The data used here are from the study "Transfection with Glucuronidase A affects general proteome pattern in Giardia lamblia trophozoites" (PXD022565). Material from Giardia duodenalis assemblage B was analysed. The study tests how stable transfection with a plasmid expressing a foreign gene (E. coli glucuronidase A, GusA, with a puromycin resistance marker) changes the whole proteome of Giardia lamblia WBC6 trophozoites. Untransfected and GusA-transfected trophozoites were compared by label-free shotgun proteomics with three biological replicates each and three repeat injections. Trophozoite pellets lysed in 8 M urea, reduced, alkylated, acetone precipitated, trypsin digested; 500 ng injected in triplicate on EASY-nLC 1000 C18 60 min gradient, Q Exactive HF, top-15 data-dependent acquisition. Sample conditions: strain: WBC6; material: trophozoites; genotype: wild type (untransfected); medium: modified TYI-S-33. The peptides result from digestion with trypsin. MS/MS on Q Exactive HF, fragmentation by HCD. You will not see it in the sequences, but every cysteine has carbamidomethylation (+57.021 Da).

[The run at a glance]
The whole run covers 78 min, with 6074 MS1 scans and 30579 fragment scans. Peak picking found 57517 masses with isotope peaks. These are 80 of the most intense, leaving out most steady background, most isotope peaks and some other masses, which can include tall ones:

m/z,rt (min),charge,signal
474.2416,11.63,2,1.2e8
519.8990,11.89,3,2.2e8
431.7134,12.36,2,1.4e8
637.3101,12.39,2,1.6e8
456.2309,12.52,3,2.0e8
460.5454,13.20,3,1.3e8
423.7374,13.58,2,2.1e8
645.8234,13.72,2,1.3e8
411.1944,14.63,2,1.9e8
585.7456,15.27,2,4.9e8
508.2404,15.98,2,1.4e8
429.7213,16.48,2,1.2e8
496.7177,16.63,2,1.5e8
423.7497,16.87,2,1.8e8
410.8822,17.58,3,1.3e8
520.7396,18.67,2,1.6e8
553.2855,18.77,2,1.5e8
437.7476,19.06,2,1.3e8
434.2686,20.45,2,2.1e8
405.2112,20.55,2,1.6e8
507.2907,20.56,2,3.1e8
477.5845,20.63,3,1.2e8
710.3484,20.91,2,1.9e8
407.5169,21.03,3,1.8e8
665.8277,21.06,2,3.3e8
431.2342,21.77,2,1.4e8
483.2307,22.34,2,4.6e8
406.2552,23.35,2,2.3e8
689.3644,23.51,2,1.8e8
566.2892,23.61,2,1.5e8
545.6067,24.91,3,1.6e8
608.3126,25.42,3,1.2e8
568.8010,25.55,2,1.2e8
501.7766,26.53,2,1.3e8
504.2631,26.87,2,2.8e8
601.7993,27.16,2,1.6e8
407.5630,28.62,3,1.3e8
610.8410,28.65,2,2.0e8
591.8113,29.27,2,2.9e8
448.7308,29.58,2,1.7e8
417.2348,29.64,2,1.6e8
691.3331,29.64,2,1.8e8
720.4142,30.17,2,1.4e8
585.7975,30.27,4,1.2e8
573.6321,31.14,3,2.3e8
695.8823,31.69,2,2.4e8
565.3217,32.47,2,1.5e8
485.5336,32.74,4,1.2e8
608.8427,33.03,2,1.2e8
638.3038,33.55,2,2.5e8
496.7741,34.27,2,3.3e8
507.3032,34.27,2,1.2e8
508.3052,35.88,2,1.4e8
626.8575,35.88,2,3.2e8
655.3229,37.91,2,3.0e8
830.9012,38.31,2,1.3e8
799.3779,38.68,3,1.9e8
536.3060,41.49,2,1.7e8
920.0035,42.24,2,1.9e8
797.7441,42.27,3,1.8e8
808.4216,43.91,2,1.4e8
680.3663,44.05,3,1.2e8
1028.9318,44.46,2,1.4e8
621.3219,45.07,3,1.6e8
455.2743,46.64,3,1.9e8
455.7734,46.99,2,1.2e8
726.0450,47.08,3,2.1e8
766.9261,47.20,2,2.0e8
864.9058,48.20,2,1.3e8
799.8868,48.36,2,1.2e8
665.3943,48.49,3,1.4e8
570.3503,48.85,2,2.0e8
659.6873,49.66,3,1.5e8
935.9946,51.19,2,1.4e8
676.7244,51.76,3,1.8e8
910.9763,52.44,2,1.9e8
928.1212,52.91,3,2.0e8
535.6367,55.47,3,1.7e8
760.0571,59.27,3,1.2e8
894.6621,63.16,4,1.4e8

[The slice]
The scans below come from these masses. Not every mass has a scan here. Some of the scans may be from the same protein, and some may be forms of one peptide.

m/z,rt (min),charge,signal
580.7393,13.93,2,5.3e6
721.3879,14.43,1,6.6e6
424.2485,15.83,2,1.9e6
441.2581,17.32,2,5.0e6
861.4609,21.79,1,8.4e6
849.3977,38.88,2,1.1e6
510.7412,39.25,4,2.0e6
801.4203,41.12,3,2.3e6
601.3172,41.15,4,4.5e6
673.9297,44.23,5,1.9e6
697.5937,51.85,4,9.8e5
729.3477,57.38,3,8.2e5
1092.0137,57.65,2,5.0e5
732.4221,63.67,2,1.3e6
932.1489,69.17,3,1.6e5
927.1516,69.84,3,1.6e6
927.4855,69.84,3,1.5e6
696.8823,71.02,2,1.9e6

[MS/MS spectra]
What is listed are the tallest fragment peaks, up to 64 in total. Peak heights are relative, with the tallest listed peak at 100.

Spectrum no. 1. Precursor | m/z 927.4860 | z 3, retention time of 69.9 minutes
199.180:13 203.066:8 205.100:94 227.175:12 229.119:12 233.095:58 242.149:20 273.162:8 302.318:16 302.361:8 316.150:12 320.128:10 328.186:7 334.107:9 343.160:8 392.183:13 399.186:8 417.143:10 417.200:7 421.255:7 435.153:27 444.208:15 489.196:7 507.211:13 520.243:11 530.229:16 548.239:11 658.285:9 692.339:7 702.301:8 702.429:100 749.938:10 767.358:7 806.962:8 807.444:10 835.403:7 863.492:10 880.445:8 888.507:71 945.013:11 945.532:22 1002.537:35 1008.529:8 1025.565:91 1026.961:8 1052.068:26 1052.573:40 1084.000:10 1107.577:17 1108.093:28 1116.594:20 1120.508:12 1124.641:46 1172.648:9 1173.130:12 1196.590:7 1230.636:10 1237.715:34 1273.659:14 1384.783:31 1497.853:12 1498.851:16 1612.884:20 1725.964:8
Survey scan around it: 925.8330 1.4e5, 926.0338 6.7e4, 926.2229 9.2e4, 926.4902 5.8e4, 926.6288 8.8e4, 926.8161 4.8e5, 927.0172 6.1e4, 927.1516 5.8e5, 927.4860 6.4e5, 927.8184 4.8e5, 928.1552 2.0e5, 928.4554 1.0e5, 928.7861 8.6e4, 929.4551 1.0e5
Possible sequences:
- TMSDLQVDYLDLFLVHWPLAFVR via the M+2 peak (0.98)
Ions assigned:
ion	m/z
internal-SD	203.066
a2	205.100
internal-DL	229.119
b2	233.095
internal-LQ	242.149
internal-SDL	316.150
b3	320.128
internal-MSD	334.107
internal-QVD	343.160
internal-DYL	392.183
b4-18	417.143
y3	421.255
b4	435.153
internal-SDLQ	444.208
a5	520.243
b5-18	530.229
b5	548.239
b6-18	658.285
y6	702.429
y13^2	806.962
y14^2	863.492
y7	888.507
y15^2	945.013
y16^2	1002.537
y8-17	1008.529
y8	1025.565
y17^2	1052.068
y17^2 M+1	1052.573
y18-17^2	1107.577
y9	1124.641
y19^2	1172.648
y10	1237.715
y21^2	1273.659
y11	1384.783
y12	1497.853
y12 M+1	1498.851
y13	1612.884
y14	1725.964

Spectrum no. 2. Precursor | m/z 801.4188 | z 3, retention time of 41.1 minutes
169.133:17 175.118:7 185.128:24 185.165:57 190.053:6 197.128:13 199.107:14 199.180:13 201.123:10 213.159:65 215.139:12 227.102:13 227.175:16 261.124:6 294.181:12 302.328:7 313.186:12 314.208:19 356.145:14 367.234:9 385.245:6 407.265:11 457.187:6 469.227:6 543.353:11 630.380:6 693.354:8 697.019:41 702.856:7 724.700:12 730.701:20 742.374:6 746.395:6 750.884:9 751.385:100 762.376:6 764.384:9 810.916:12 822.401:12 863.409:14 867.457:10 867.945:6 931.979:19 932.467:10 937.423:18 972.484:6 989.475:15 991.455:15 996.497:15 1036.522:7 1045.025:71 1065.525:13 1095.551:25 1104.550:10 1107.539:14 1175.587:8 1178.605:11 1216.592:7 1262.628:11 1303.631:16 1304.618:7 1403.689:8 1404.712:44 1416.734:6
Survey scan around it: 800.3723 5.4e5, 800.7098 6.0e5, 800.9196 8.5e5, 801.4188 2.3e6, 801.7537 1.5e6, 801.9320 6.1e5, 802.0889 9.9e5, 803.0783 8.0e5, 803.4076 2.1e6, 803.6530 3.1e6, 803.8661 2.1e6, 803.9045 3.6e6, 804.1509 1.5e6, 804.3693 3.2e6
Possible sequences:
- VLTPEEIEANKLKDEGNDLFK (0.99)
Ions assigned:
ion	m/z
a2	185.165
internal-LT-18	197.128
internal-TP	199.107
b2	213.159
internal-LT	215.139
internal-PE	227.102
y2	294.181
b3	314.208
internal-PEE	356.145
y3	407.265
internal-PEEI	469.227
y6	693.354
y18^3	697.019
y19^3	730.701
y13^2	746.395
y14^2	810.916
y7	822.401
y15^2	867.457
y16^2	931.979
b17-17^2	932.467
y8	937.423
y17^2	996.497
y18-17^2	1036.522
y18^2	1045.025
y9	1065.525
y19^2	1095.551
y10	1178.605

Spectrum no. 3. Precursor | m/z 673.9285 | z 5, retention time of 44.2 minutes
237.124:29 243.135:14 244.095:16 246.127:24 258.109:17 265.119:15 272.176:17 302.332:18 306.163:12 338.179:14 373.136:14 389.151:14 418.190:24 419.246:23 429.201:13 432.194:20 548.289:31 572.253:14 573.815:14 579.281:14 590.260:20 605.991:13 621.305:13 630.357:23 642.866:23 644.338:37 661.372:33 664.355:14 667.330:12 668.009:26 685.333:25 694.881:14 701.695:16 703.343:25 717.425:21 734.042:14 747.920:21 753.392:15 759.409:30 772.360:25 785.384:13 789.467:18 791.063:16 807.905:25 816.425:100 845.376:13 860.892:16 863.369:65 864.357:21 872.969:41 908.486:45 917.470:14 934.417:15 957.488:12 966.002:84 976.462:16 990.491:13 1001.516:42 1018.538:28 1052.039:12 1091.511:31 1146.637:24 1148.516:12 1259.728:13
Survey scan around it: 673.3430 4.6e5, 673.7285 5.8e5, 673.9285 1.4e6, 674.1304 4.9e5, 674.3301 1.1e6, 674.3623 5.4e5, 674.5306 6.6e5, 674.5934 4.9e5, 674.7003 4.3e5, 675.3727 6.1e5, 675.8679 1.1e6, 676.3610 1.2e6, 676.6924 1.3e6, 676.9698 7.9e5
Possible sequences:
- YTTHSICIDGNTADAINEEIKNDKLEIMR via the M+1 peak (0.95)
Ions assigned:
ion	m/z
a2	237.124
internal-EI	243.135
internal-NE	244.095
internal-ADA	258.109
b2	265.119
y2	306.163
internal-NEE	373.136
internal-CID	389.151
y3	419.246
b7^2	432.194
y4	548.289
b5-18	572.253
y9^2	573.815
b5	590.260
y15^3	605.991
y10^2	630.357
y16^3	644.338
y5	661.372
y17^3	668.009
b6-18	685.333
y11^2	694.881
y18^3	701.695
b6	703.343
y12^2	759.409
y6	789.467
y13-17^2	807.905
y13^2	816.425
b7-18	845.376
b7	863.369
y14^2	872.969
y15^2	908.486
y16-17^2	957.488
y16^2	966.002
b8	976.462
y17^2	1001.516
y8	1018.538
y18^2	1052.039
y9	1146.637
b10	1148.516
y10	1259.728

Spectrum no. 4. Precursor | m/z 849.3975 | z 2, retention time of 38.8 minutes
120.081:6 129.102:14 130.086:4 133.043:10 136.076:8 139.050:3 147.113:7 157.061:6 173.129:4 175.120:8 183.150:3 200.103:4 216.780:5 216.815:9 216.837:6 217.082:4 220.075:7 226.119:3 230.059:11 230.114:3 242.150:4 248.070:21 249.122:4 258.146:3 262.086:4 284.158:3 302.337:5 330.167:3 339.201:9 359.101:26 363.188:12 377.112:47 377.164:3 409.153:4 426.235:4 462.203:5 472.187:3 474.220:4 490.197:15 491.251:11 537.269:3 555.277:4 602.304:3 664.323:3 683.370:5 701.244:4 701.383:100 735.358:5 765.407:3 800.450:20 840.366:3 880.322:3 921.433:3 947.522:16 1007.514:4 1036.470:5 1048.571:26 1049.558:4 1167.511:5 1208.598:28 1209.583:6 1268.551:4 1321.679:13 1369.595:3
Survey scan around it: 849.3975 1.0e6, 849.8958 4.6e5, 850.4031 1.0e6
Possible sequences:
- CSELCTFVPIQSEK (0.99)
Ions assigned:
ion	m/z
imm F	120.081
y1-18	129.102
y1-17	130.086
a1	133.043
y1	147.113
internal-SE	217.082
a2	220.075
b2-18	230.059
internal-IQ	242.150
b2	248.070
internal-TF	249.122
y2-18	258.146
internal-CT	262.086
internal-SEL	330.167
internal-PIQ	339.201
b3-18	359.101
y3	363.188
b3	377.112
internal-CTF	409.153
internal-PIQS	426.235
a4	462.203
b4-18	472.187
y4-17	474.220
b4	490.197
y4	491.251
internal-PIQSE	555.277
y6-18	683.370
y6	701.383
y7	800.450
y8	947.522
y9	1048.571
y10	1208.598
y11	1321.679

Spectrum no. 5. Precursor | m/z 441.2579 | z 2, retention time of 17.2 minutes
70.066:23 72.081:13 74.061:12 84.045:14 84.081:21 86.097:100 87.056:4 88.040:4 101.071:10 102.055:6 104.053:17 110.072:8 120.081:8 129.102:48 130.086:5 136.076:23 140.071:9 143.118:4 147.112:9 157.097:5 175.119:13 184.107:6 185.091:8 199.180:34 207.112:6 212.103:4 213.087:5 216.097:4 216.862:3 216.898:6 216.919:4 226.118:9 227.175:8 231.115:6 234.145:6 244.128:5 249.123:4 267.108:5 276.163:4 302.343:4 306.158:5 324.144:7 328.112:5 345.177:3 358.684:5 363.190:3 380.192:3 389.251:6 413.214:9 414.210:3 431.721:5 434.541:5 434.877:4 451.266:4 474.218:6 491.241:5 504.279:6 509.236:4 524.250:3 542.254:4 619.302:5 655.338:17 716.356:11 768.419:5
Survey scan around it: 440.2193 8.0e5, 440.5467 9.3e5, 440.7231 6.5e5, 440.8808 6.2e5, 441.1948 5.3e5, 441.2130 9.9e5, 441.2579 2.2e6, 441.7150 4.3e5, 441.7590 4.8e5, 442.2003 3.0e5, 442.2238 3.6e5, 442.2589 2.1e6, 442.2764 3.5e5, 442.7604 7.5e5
Possible sequences:
- LLLEHEK (0.95)
Ions assigned:
ion	m/z
imm E-18	84.045
imm K-17	84.081
imm L/I	86.097
imm E	102.055
imm H	110.072
y1-18	129.102
y1-17	130.086
y1	147.112
a2	199.180
b2	227.175
internal-LEH	380.192
y3	413.214
internal-LEHE	509.236
y4-18	524.250
y4	542.254
y5	655.338
y6	768.419

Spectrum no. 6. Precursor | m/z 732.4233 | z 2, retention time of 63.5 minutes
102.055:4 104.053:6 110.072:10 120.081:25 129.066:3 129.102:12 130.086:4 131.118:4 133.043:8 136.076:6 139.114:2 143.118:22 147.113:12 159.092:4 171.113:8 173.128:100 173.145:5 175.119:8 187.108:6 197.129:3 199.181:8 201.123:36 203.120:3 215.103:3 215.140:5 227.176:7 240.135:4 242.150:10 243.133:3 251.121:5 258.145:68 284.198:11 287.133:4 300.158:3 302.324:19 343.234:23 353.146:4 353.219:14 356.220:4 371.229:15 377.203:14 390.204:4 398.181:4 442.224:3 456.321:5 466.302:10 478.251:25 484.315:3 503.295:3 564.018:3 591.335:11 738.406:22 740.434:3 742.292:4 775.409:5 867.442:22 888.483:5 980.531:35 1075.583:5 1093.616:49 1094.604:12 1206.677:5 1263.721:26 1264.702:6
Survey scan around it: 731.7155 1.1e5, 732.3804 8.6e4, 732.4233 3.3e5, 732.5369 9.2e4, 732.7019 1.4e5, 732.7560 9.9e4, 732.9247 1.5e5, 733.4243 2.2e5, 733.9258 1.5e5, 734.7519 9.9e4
Possible sequences:
- SIGILLEFLTTEK (0.99)
Ions assigned:
ion	m/z
imm E	102.055
imm F	120.081
y1-18	129.102
y1-17	130.086
internal-IG-28	143.118
y1	147.113
internal-IG	171.113
a2	173.128
internal-LT-18	197.129
internal-IL-28	199.181
b2	201.123
internal-LT	215.140
internal-IL	227.176
b3-18	240.135
internal-LE	243.133
b3	258.145
internal-IGI	284.198
a4	343.234
b4-18	353.219
internal-LLE	356.220
b4	371.229
y3	377.203
internal-LEF	390.204
a5	456.321
b5-18	466.302
y4	478.251
b5	484.315
y5	591.335
y6	738.406
y7	867.442
y8	980.531
y9	1093.616
y11	1263.721

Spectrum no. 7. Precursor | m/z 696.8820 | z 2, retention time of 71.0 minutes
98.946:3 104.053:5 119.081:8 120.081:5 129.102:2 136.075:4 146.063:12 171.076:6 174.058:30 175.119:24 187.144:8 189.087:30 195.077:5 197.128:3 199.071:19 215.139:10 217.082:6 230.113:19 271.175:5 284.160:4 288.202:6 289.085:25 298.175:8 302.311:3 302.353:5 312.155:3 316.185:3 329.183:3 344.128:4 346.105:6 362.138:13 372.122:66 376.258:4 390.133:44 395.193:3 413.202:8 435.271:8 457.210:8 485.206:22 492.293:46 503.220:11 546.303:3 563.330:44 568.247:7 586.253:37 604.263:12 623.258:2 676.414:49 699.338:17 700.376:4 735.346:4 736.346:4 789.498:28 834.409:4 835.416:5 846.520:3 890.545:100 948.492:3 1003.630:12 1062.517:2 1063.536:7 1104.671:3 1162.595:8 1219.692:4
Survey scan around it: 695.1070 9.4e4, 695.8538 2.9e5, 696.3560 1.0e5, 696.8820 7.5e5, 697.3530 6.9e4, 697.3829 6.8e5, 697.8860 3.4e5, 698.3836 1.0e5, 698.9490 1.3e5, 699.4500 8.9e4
Possible sequences:
- [+42.0106]-MDTITLIAGFLR (0.99)
Ions assigned:
ion	m/z
imm M	104.053
imm F	120.081
a1	146.063
b1	174.058
y1	175.119
internal-TI-28	187.144
internal-DT-28	189.087
internal-TI-18	197.128
internal-DT-18	199.071
internal-TI	215.139
internal-DT	217.082
y2-17	271.175
y2	288.202
b2	289.085
internal-TIT-18	298.175
internal-TIT	316.185
a3	362.138
b3-18	372.122
b3	390.133
y3	435.271
b4-18	485.206
y4	492.293
b4	503.220
y5-17	546.303
y5	563.330
b5-18	586.253
b5	604.263
y6	676.414
b6-18	699.338
y7	789.498
y8	890.545
y9	1003.630
y10	1104.671

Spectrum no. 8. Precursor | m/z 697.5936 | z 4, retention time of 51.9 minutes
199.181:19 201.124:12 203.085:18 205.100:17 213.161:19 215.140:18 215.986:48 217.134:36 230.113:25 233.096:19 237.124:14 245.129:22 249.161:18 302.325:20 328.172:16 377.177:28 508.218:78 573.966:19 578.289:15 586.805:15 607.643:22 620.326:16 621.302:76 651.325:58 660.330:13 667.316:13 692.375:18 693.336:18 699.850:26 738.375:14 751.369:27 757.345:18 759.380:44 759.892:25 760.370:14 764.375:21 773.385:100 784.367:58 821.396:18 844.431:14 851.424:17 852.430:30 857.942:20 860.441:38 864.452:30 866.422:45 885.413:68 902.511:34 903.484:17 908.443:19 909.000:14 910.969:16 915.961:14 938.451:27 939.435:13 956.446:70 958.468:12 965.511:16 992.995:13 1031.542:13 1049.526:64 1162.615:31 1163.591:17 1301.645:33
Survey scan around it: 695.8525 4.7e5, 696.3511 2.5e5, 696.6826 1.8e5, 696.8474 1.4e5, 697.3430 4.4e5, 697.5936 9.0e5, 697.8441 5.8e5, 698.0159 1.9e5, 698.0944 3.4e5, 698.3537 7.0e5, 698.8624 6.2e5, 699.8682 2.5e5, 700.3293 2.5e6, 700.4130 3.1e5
Possible sequences:
- IVHNYHTHGLEPFWVATYLMSDR via the M+1 peak (0.99)
Ions assigned:
ion	m/z
b2	213.161
internal-PF-28	217.134
internal-PF	245.129
y3	377.177
y4	508.218
b10-17^2	578.289
b10^2	586.805
y5	621.302
b11^2	651.325
b12^2	699.850
b19^3	760.370
b6	764.375
b13^2	773.385
y6	784.367
b14^2	866.422
y7	885.413
b15^2	915.961
y8-18	938.451
y8-17	939.435
y8	956.446
b17-18^2	992.995
b11	1301.645

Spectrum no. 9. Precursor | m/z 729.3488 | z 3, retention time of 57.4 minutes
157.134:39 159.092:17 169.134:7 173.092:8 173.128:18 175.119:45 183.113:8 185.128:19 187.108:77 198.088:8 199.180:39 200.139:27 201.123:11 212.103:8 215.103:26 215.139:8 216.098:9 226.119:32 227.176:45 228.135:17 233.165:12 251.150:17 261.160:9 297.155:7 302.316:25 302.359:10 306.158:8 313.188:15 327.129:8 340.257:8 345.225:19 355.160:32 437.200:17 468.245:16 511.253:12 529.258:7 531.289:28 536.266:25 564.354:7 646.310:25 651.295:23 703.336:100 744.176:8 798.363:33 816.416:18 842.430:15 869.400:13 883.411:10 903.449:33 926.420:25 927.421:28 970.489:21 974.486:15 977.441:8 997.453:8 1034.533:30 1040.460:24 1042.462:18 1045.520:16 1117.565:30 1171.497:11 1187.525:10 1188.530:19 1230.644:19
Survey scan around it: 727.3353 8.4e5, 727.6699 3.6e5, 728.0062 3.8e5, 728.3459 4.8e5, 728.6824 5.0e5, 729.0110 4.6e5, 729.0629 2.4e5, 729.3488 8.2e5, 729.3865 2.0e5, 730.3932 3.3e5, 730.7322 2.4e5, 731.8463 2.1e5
Possible sequences:
- AIQSEPQELFNGAFDVMMR via the M+3 peak (0.99)
Ions assigned:
ion	m/z
a2	157.134
y1	175.119
b2	185.128
y2	306.158
b3	313.188
internal-EPQ	355.160
y3	437.200
internal-PQEL	468.245
b5-18	511.253
b5	529.258
y4	536.266
y5	651.295
y6	798.363
y7	869.400
b8	883.411
y8	926.420
y16-17^2	927.421
y9	1040.460
y10	1187.525
y10 M+1	1188.530

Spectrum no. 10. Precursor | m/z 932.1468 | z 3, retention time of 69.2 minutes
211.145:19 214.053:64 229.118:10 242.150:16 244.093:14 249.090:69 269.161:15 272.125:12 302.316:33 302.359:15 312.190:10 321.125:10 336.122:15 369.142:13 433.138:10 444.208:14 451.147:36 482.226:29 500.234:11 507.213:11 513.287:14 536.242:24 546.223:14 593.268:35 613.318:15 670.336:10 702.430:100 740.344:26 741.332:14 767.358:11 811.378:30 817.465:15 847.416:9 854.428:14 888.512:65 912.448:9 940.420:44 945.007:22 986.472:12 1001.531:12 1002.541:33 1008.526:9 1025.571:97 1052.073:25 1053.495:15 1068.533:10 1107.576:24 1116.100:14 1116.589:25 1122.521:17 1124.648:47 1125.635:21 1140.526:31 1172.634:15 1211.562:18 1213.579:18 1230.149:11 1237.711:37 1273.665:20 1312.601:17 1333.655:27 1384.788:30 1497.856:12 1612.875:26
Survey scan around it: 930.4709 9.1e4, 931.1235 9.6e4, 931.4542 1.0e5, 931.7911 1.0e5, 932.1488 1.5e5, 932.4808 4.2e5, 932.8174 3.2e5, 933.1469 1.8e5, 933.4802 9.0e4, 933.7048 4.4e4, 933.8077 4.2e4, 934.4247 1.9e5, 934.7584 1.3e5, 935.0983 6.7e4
Possible sequences:
- TM[+15.9949]SDLQVDYLDLFLVHWPLAFVR (0.99)
Ions assigned:
ion	m/z
internal-PL	211.145
internal-DL	229.118
internal-LQ	242.150
b2	249.090
b3-64	272.125
b3	336.122
b4-18	433.138
internal-SDLQ	444.208
b4	451.147
b5-64	500.234
y8^2	513.287
b5-18	546.223
y6	702.430
y7	888.512
y16^2	1002.541
y8-17	1008.526
y8	1025.571
y17^2	1052.073
y18-17^2	1107.576
y18^2	1116.100
y9	1124.648
y19^2	1172.634
y20^2	1230.149
y10	1237.711
y21^2	1273.665
y11	1384.788
y12	1497.856
y13	1612.875

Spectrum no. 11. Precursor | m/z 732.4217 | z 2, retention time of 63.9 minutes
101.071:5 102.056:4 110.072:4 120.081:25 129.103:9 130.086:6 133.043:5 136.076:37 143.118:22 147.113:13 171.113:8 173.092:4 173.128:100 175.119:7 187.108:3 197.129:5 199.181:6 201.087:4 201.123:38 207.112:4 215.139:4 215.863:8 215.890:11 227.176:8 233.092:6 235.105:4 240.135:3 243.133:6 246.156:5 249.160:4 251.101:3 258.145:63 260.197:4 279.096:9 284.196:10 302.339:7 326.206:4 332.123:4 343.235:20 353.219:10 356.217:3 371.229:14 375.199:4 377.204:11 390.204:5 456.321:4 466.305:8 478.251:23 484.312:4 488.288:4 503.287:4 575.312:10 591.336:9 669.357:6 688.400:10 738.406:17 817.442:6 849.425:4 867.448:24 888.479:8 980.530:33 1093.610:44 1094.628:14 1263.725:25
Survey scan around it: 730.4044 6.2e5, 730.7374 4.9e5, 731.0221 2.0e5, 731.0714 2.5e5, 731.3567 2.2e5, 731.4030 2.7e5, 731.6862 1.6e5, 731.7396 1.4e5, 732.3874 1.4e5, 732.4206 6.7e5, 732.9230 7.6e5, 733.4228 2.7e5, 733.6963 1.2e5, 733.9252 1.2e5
The same precursor as scan 6 and at about the same time. Recurring here: scan 6's y3, y4, y5, y6, y7, y8, y9 and y11.
Possible sequences:
- SIGILLEFLTTEK (0.99)
Ions assigned:
ion	m/z
imm E	102.056
imm F	120.081
y1-18	129.103
y1-17	130.086
internal-IG-28	143.118
y1	147.113
internal-IG	171.113
a2	173.128
internal-LT-18	197.129
internal-IL-28	199.181
b2	201.123
internal-LT	215.139
internal-IL	227.176
b3-18	240.135
internal-LE	243.133
b3	258.145
internal-IGI	284.196
a4	343.235
b4-18	353.219
internal-LLE	356.217
b4	371.229
y3	377.204
internal-LEF	390.204
a5	456.321
b5-18	466.305
y4	478.251
b5	484.312
internal-LLEF	503.287
y5	591.336
y6	738.406
y7	867.448
y8	980.530
y9	1093.610
y11	1263.725

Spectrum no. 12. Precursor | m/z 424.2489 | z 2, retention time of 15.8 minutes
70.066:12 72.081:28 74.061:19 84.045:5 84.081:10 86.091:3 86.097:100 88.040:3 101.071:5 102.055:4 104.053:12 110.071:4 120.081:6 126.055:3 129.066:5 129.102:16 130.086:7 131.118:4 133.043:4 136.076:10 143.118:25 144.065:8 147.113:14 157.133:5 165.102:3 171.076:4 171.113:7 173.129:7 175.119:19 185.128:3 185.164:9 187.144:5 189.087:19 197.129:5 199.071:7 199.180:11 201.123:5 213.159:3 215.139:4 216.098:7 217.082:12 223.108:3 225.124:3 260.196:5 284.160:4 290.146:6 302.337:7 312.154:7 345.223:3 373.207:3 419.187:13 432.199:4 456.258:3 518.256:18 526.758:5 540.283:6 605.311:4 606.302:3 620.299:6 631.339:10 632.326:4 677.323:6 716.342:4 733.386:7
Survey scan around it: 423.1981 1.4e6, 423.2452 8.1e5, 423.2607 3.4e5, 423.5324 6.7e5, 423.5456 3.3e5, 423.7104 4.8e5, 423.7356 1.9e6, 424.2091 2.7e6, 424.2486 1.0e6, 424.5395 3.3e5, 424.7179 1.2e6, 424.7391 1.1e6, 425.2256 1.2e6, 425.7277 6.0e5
Possible sequences:
- TNTTVAIK (0.65)
- STAISQIK (0.05)
Different peptides fit this precursor.
Ions assigned under the best match:
ion	m/z
imm V	72.081
a1	74.061
imm K-17	84.081
imm L/I	86.097
y1-18	129.102
y1-17	130.086
y1	147.113
b2-17	199.071
b2	216.098
y2	260.196
internal-TTVA	373.207

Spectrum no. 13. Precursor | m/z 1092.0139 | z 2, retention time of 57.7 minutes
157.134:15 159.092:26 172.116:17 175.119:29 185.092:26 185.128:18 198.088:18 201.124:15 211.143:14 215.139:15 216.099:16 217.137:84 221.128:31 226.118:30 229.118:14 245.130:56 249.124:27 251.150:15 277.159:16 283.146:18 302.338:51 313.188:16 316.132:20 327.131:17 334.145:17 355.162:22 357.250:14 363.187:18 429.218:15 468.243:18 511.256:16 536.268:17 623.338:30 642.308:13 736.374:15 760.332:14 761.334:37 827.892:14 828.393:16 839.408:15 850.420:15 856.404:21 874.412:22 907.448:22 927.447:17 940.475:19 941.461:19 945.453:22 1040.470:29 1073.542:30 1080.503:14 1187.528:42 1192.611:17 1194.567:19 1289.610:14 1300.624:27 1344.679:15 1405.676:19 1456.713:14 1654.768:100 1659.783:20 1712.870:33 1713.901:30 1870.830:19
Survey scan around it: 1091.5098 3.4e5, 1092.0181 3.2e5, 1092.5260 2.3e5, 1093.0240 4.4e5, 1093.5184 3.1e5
Possible sequences:
- AIQSEPQELFNGAFDVMMR (0.90)
Ions assigned:
ion	m/z
a2	157.134
y1	175.119
b2	185.128
b3	313.188
internal-EPQ	355.162
internal-PQEL	468.243
b5-18	511.256
y4	536.268
y11-17^2	642.308
b7-18	736.374
y14^2	827.892
y14^2 M+1	828.393
y9	1040.470
y10	1187.528
y11	1300.624
y14	1654.768
y16	1870.830

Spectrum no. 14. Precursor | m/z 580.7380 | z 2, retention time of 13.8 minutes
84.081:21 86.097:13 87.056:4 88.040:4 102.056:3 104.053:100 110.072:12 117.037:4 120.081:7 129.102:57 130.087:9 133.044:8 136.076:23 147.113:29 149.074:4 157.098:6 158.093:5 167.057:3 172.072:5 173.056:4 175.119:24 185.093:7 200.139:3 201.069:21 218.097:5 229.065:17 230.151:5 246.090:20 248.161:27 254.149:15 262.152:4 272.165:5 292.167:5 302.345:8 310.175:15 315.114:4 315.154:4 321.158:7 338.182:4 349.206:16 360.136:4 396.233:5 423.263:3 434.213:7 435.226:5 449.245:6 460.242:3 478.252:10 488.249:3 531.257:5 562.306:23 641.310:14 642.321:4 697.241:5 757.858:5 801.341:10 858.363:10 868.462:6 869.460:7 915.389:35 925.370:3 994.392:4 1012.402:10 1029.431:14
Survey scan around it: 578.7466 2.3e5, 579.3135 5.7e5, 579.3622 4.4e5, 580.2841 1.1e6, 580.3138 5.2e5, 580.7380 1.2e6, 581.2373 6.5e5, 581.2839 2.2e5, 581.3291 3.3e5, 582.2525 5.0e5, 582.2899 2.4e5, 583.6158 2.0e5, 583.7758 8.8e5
Possible sequences:
- MNGGCYETTK (0.99)
Ions assigned:
ion	m/z
imm K-17	84.081
imm N	87.056
imm E	102.056
imm M	104.053
y1-18	129.102
y1-17	130.087
imm C(cam)	133.044
imm Y	136.076
y1	147.113
internal-NG	172.072
a2	218.097
b2-17	229.065
y2-18	230.151
b2	246.090
y2	248.161
y5^2	321.158
y3	349.206
b4	360.136
y4-18	460.242
y4	478.252
y5	641.310
y6	801.341
y7	858.363
y8	915.389
y9-17	1012.402
y9	1029.431

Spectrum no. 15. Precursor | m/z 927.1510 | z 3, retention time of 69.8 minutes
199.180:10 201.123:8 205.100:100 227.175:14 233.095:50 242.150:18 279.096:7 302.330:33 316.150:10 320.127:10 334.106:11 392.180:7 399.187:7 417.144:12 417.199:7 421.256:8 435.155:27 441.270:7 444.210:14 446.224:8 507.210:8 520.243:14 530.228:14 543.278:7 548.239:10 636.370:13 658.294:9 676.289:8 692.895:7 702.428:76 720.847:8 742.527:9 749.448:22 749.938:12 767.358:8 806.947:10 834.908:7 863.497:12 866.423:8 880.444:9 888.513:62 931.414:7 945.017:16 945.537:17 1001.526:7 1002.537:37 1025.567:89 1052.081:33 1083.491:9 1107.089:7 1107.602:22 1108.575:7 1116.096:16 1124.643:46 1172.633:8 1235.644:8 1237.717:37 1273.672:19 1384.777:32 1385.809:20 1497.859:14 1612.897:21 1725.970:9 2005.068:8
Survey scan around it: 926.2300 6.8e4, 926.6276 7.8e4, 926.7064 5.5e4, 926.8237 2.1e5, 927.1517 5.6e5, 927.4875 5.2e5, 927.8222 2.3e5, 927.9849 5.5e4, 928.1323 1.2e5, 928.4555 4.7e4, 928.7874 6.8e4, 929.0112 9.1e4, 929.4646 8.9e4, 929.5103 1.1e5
Possible sequences:
- TMSDLQVDYLDLFLVHWPLAFVR via the M+1 peak (0.99)
Ions assigned:
ion	m/z
a2	205.100
b2	233.095
internal-LQ	242.150
internal-DY	279.096
internal-SDL	316.150
b3	320.127
internal-MSD	334.106
internal-DYL	392.180
b4-18	417.144
y3	421.256
b4	435.155
internal-SDLQ	444.210
internal-DYLD	507.210
a5	520.243
b5-18	530.228
b5	548.239
b6-18	658.294
b6	676.289
y11^2	692.895
y6	702.428
y12^2	749.448
y13^2	806.947
y14^2	863.497
y7	888.513
y15^2	945.017
y16^2	1002.537
y8	1025.567
y17^2	1052.081
y18-18^2	1107.089
y9-17	1107.602
y18^2	1116.096
y9	1124.643
y19^2	1172.633
y10	1237.717
y21^2	1273.672
y11	1384.777
y12	1497.859
y13	1612.897
y14	1725.970

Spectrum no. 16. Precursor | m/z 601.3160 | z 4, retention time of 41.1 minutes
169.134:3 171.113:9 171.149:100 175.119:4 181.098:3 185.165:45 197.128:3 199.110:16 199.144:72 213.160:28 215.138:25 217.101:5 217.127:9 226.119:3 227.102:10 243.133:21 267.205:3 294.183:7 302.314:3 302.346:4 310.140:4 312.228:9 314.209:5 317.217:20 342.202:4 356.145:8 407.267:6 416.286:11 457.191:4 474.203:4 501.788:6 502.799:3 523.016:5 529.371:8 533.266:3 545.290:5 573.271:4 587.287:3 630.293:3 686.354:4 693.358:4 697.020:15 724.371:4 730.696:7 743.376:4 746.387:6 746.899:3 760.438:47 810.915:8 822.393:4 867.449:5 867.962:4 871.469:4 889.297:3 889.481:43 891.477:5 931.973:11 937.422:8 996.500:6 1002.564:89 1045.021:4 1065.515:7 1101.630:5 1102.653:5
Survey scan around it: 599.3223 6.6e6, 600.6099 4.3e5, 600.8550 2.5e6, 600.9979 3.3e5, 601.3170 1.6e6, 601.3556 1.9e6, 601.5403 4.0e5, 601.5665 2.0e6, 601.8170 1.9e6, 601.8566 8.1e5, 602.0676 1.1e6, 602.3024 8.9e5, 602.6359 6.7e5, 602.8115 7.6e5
Same neutral mass as scan 2, in a different charge state and at about the same time. The peaks in common include that scan's y13^2, y14^2, y15^2, y16^2, y17^2, y18^2, y18^3 and y19^3.
Possible sequences:
- VLTPEEIEANKLKDEGNDLFK (0.99)
Ions assigned:
ion	m/z
a2	185.165
b2	213.160
y2	294.183
b3	314.209
internal-PEE	356.145
y3	407.267
internal-TPEE	457.191
y18^4	523.016
y9^2	533.266
y6	693.358
y18^3	697.020
y19^3	730.696
y13^2	746.387
y14^2	810.915
y7	822.393
y15^2	867.449
y16^2	931.973
y8	937.422
y17^2	996.500
y18^2	1045.021
y9	1065.515
Likely co-fragmented peptide: VVLECALVGIK (2+, m/z 600.85): b2 199.144, b3 312.228, y3 317.217, y4 416.286, y5 529.371, y7 760.438, y8 889.481, y9 1002.564, y10 1101.630

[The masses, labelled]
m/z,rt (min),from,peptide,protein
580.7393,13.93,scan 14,MNGGCYETTK,-
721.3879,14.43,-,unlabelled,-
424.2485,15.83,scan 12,TNTTVAIK (uncertain),-
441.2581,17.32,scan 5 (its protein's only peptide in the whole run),LLLEHEK,Protein kinase domain-containing protein (A0A132NQJ0) (rests on one peptide)
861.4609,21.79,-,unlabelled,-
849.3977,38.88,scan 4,CSELCTFVPIQSEK,-
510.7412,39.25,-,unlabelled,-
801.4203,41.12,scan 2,VLTPEEIEANKLKDEGNDLFK,-
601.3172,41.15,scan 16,VLTPEEIEANKLKDEGNDLFK,-
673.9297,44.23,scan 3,YTTHSICIDGNTADAINEEIKNDKLEIMR via the M+1 peak,-
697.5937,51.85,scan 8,IVHNYHTHGLEPFWVATYLMSDR via the M+1 peak,-
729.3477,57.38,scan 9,AIQSEPQELFNGAFDVMMR via the M+3 peak,-
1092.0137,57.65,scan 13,AIQSEPQELFNGAFDVMMR,-
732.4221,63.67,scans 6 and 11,SIGILLEFLTTEK,-
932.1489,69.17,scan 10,TM[+15.9949]SDLQVDYLDLFLVHWPLAFVR,-
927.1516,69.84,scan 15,TMSDLQVDYLDLFLVHWPLAFVR via the M+1 peak,-
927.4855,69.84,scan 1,TMSDLQVDYLDLFLVHWPLAFVR via the M+2 peak,-
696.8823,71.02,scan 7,[+42.0106]-MDTITLIAGFLR,-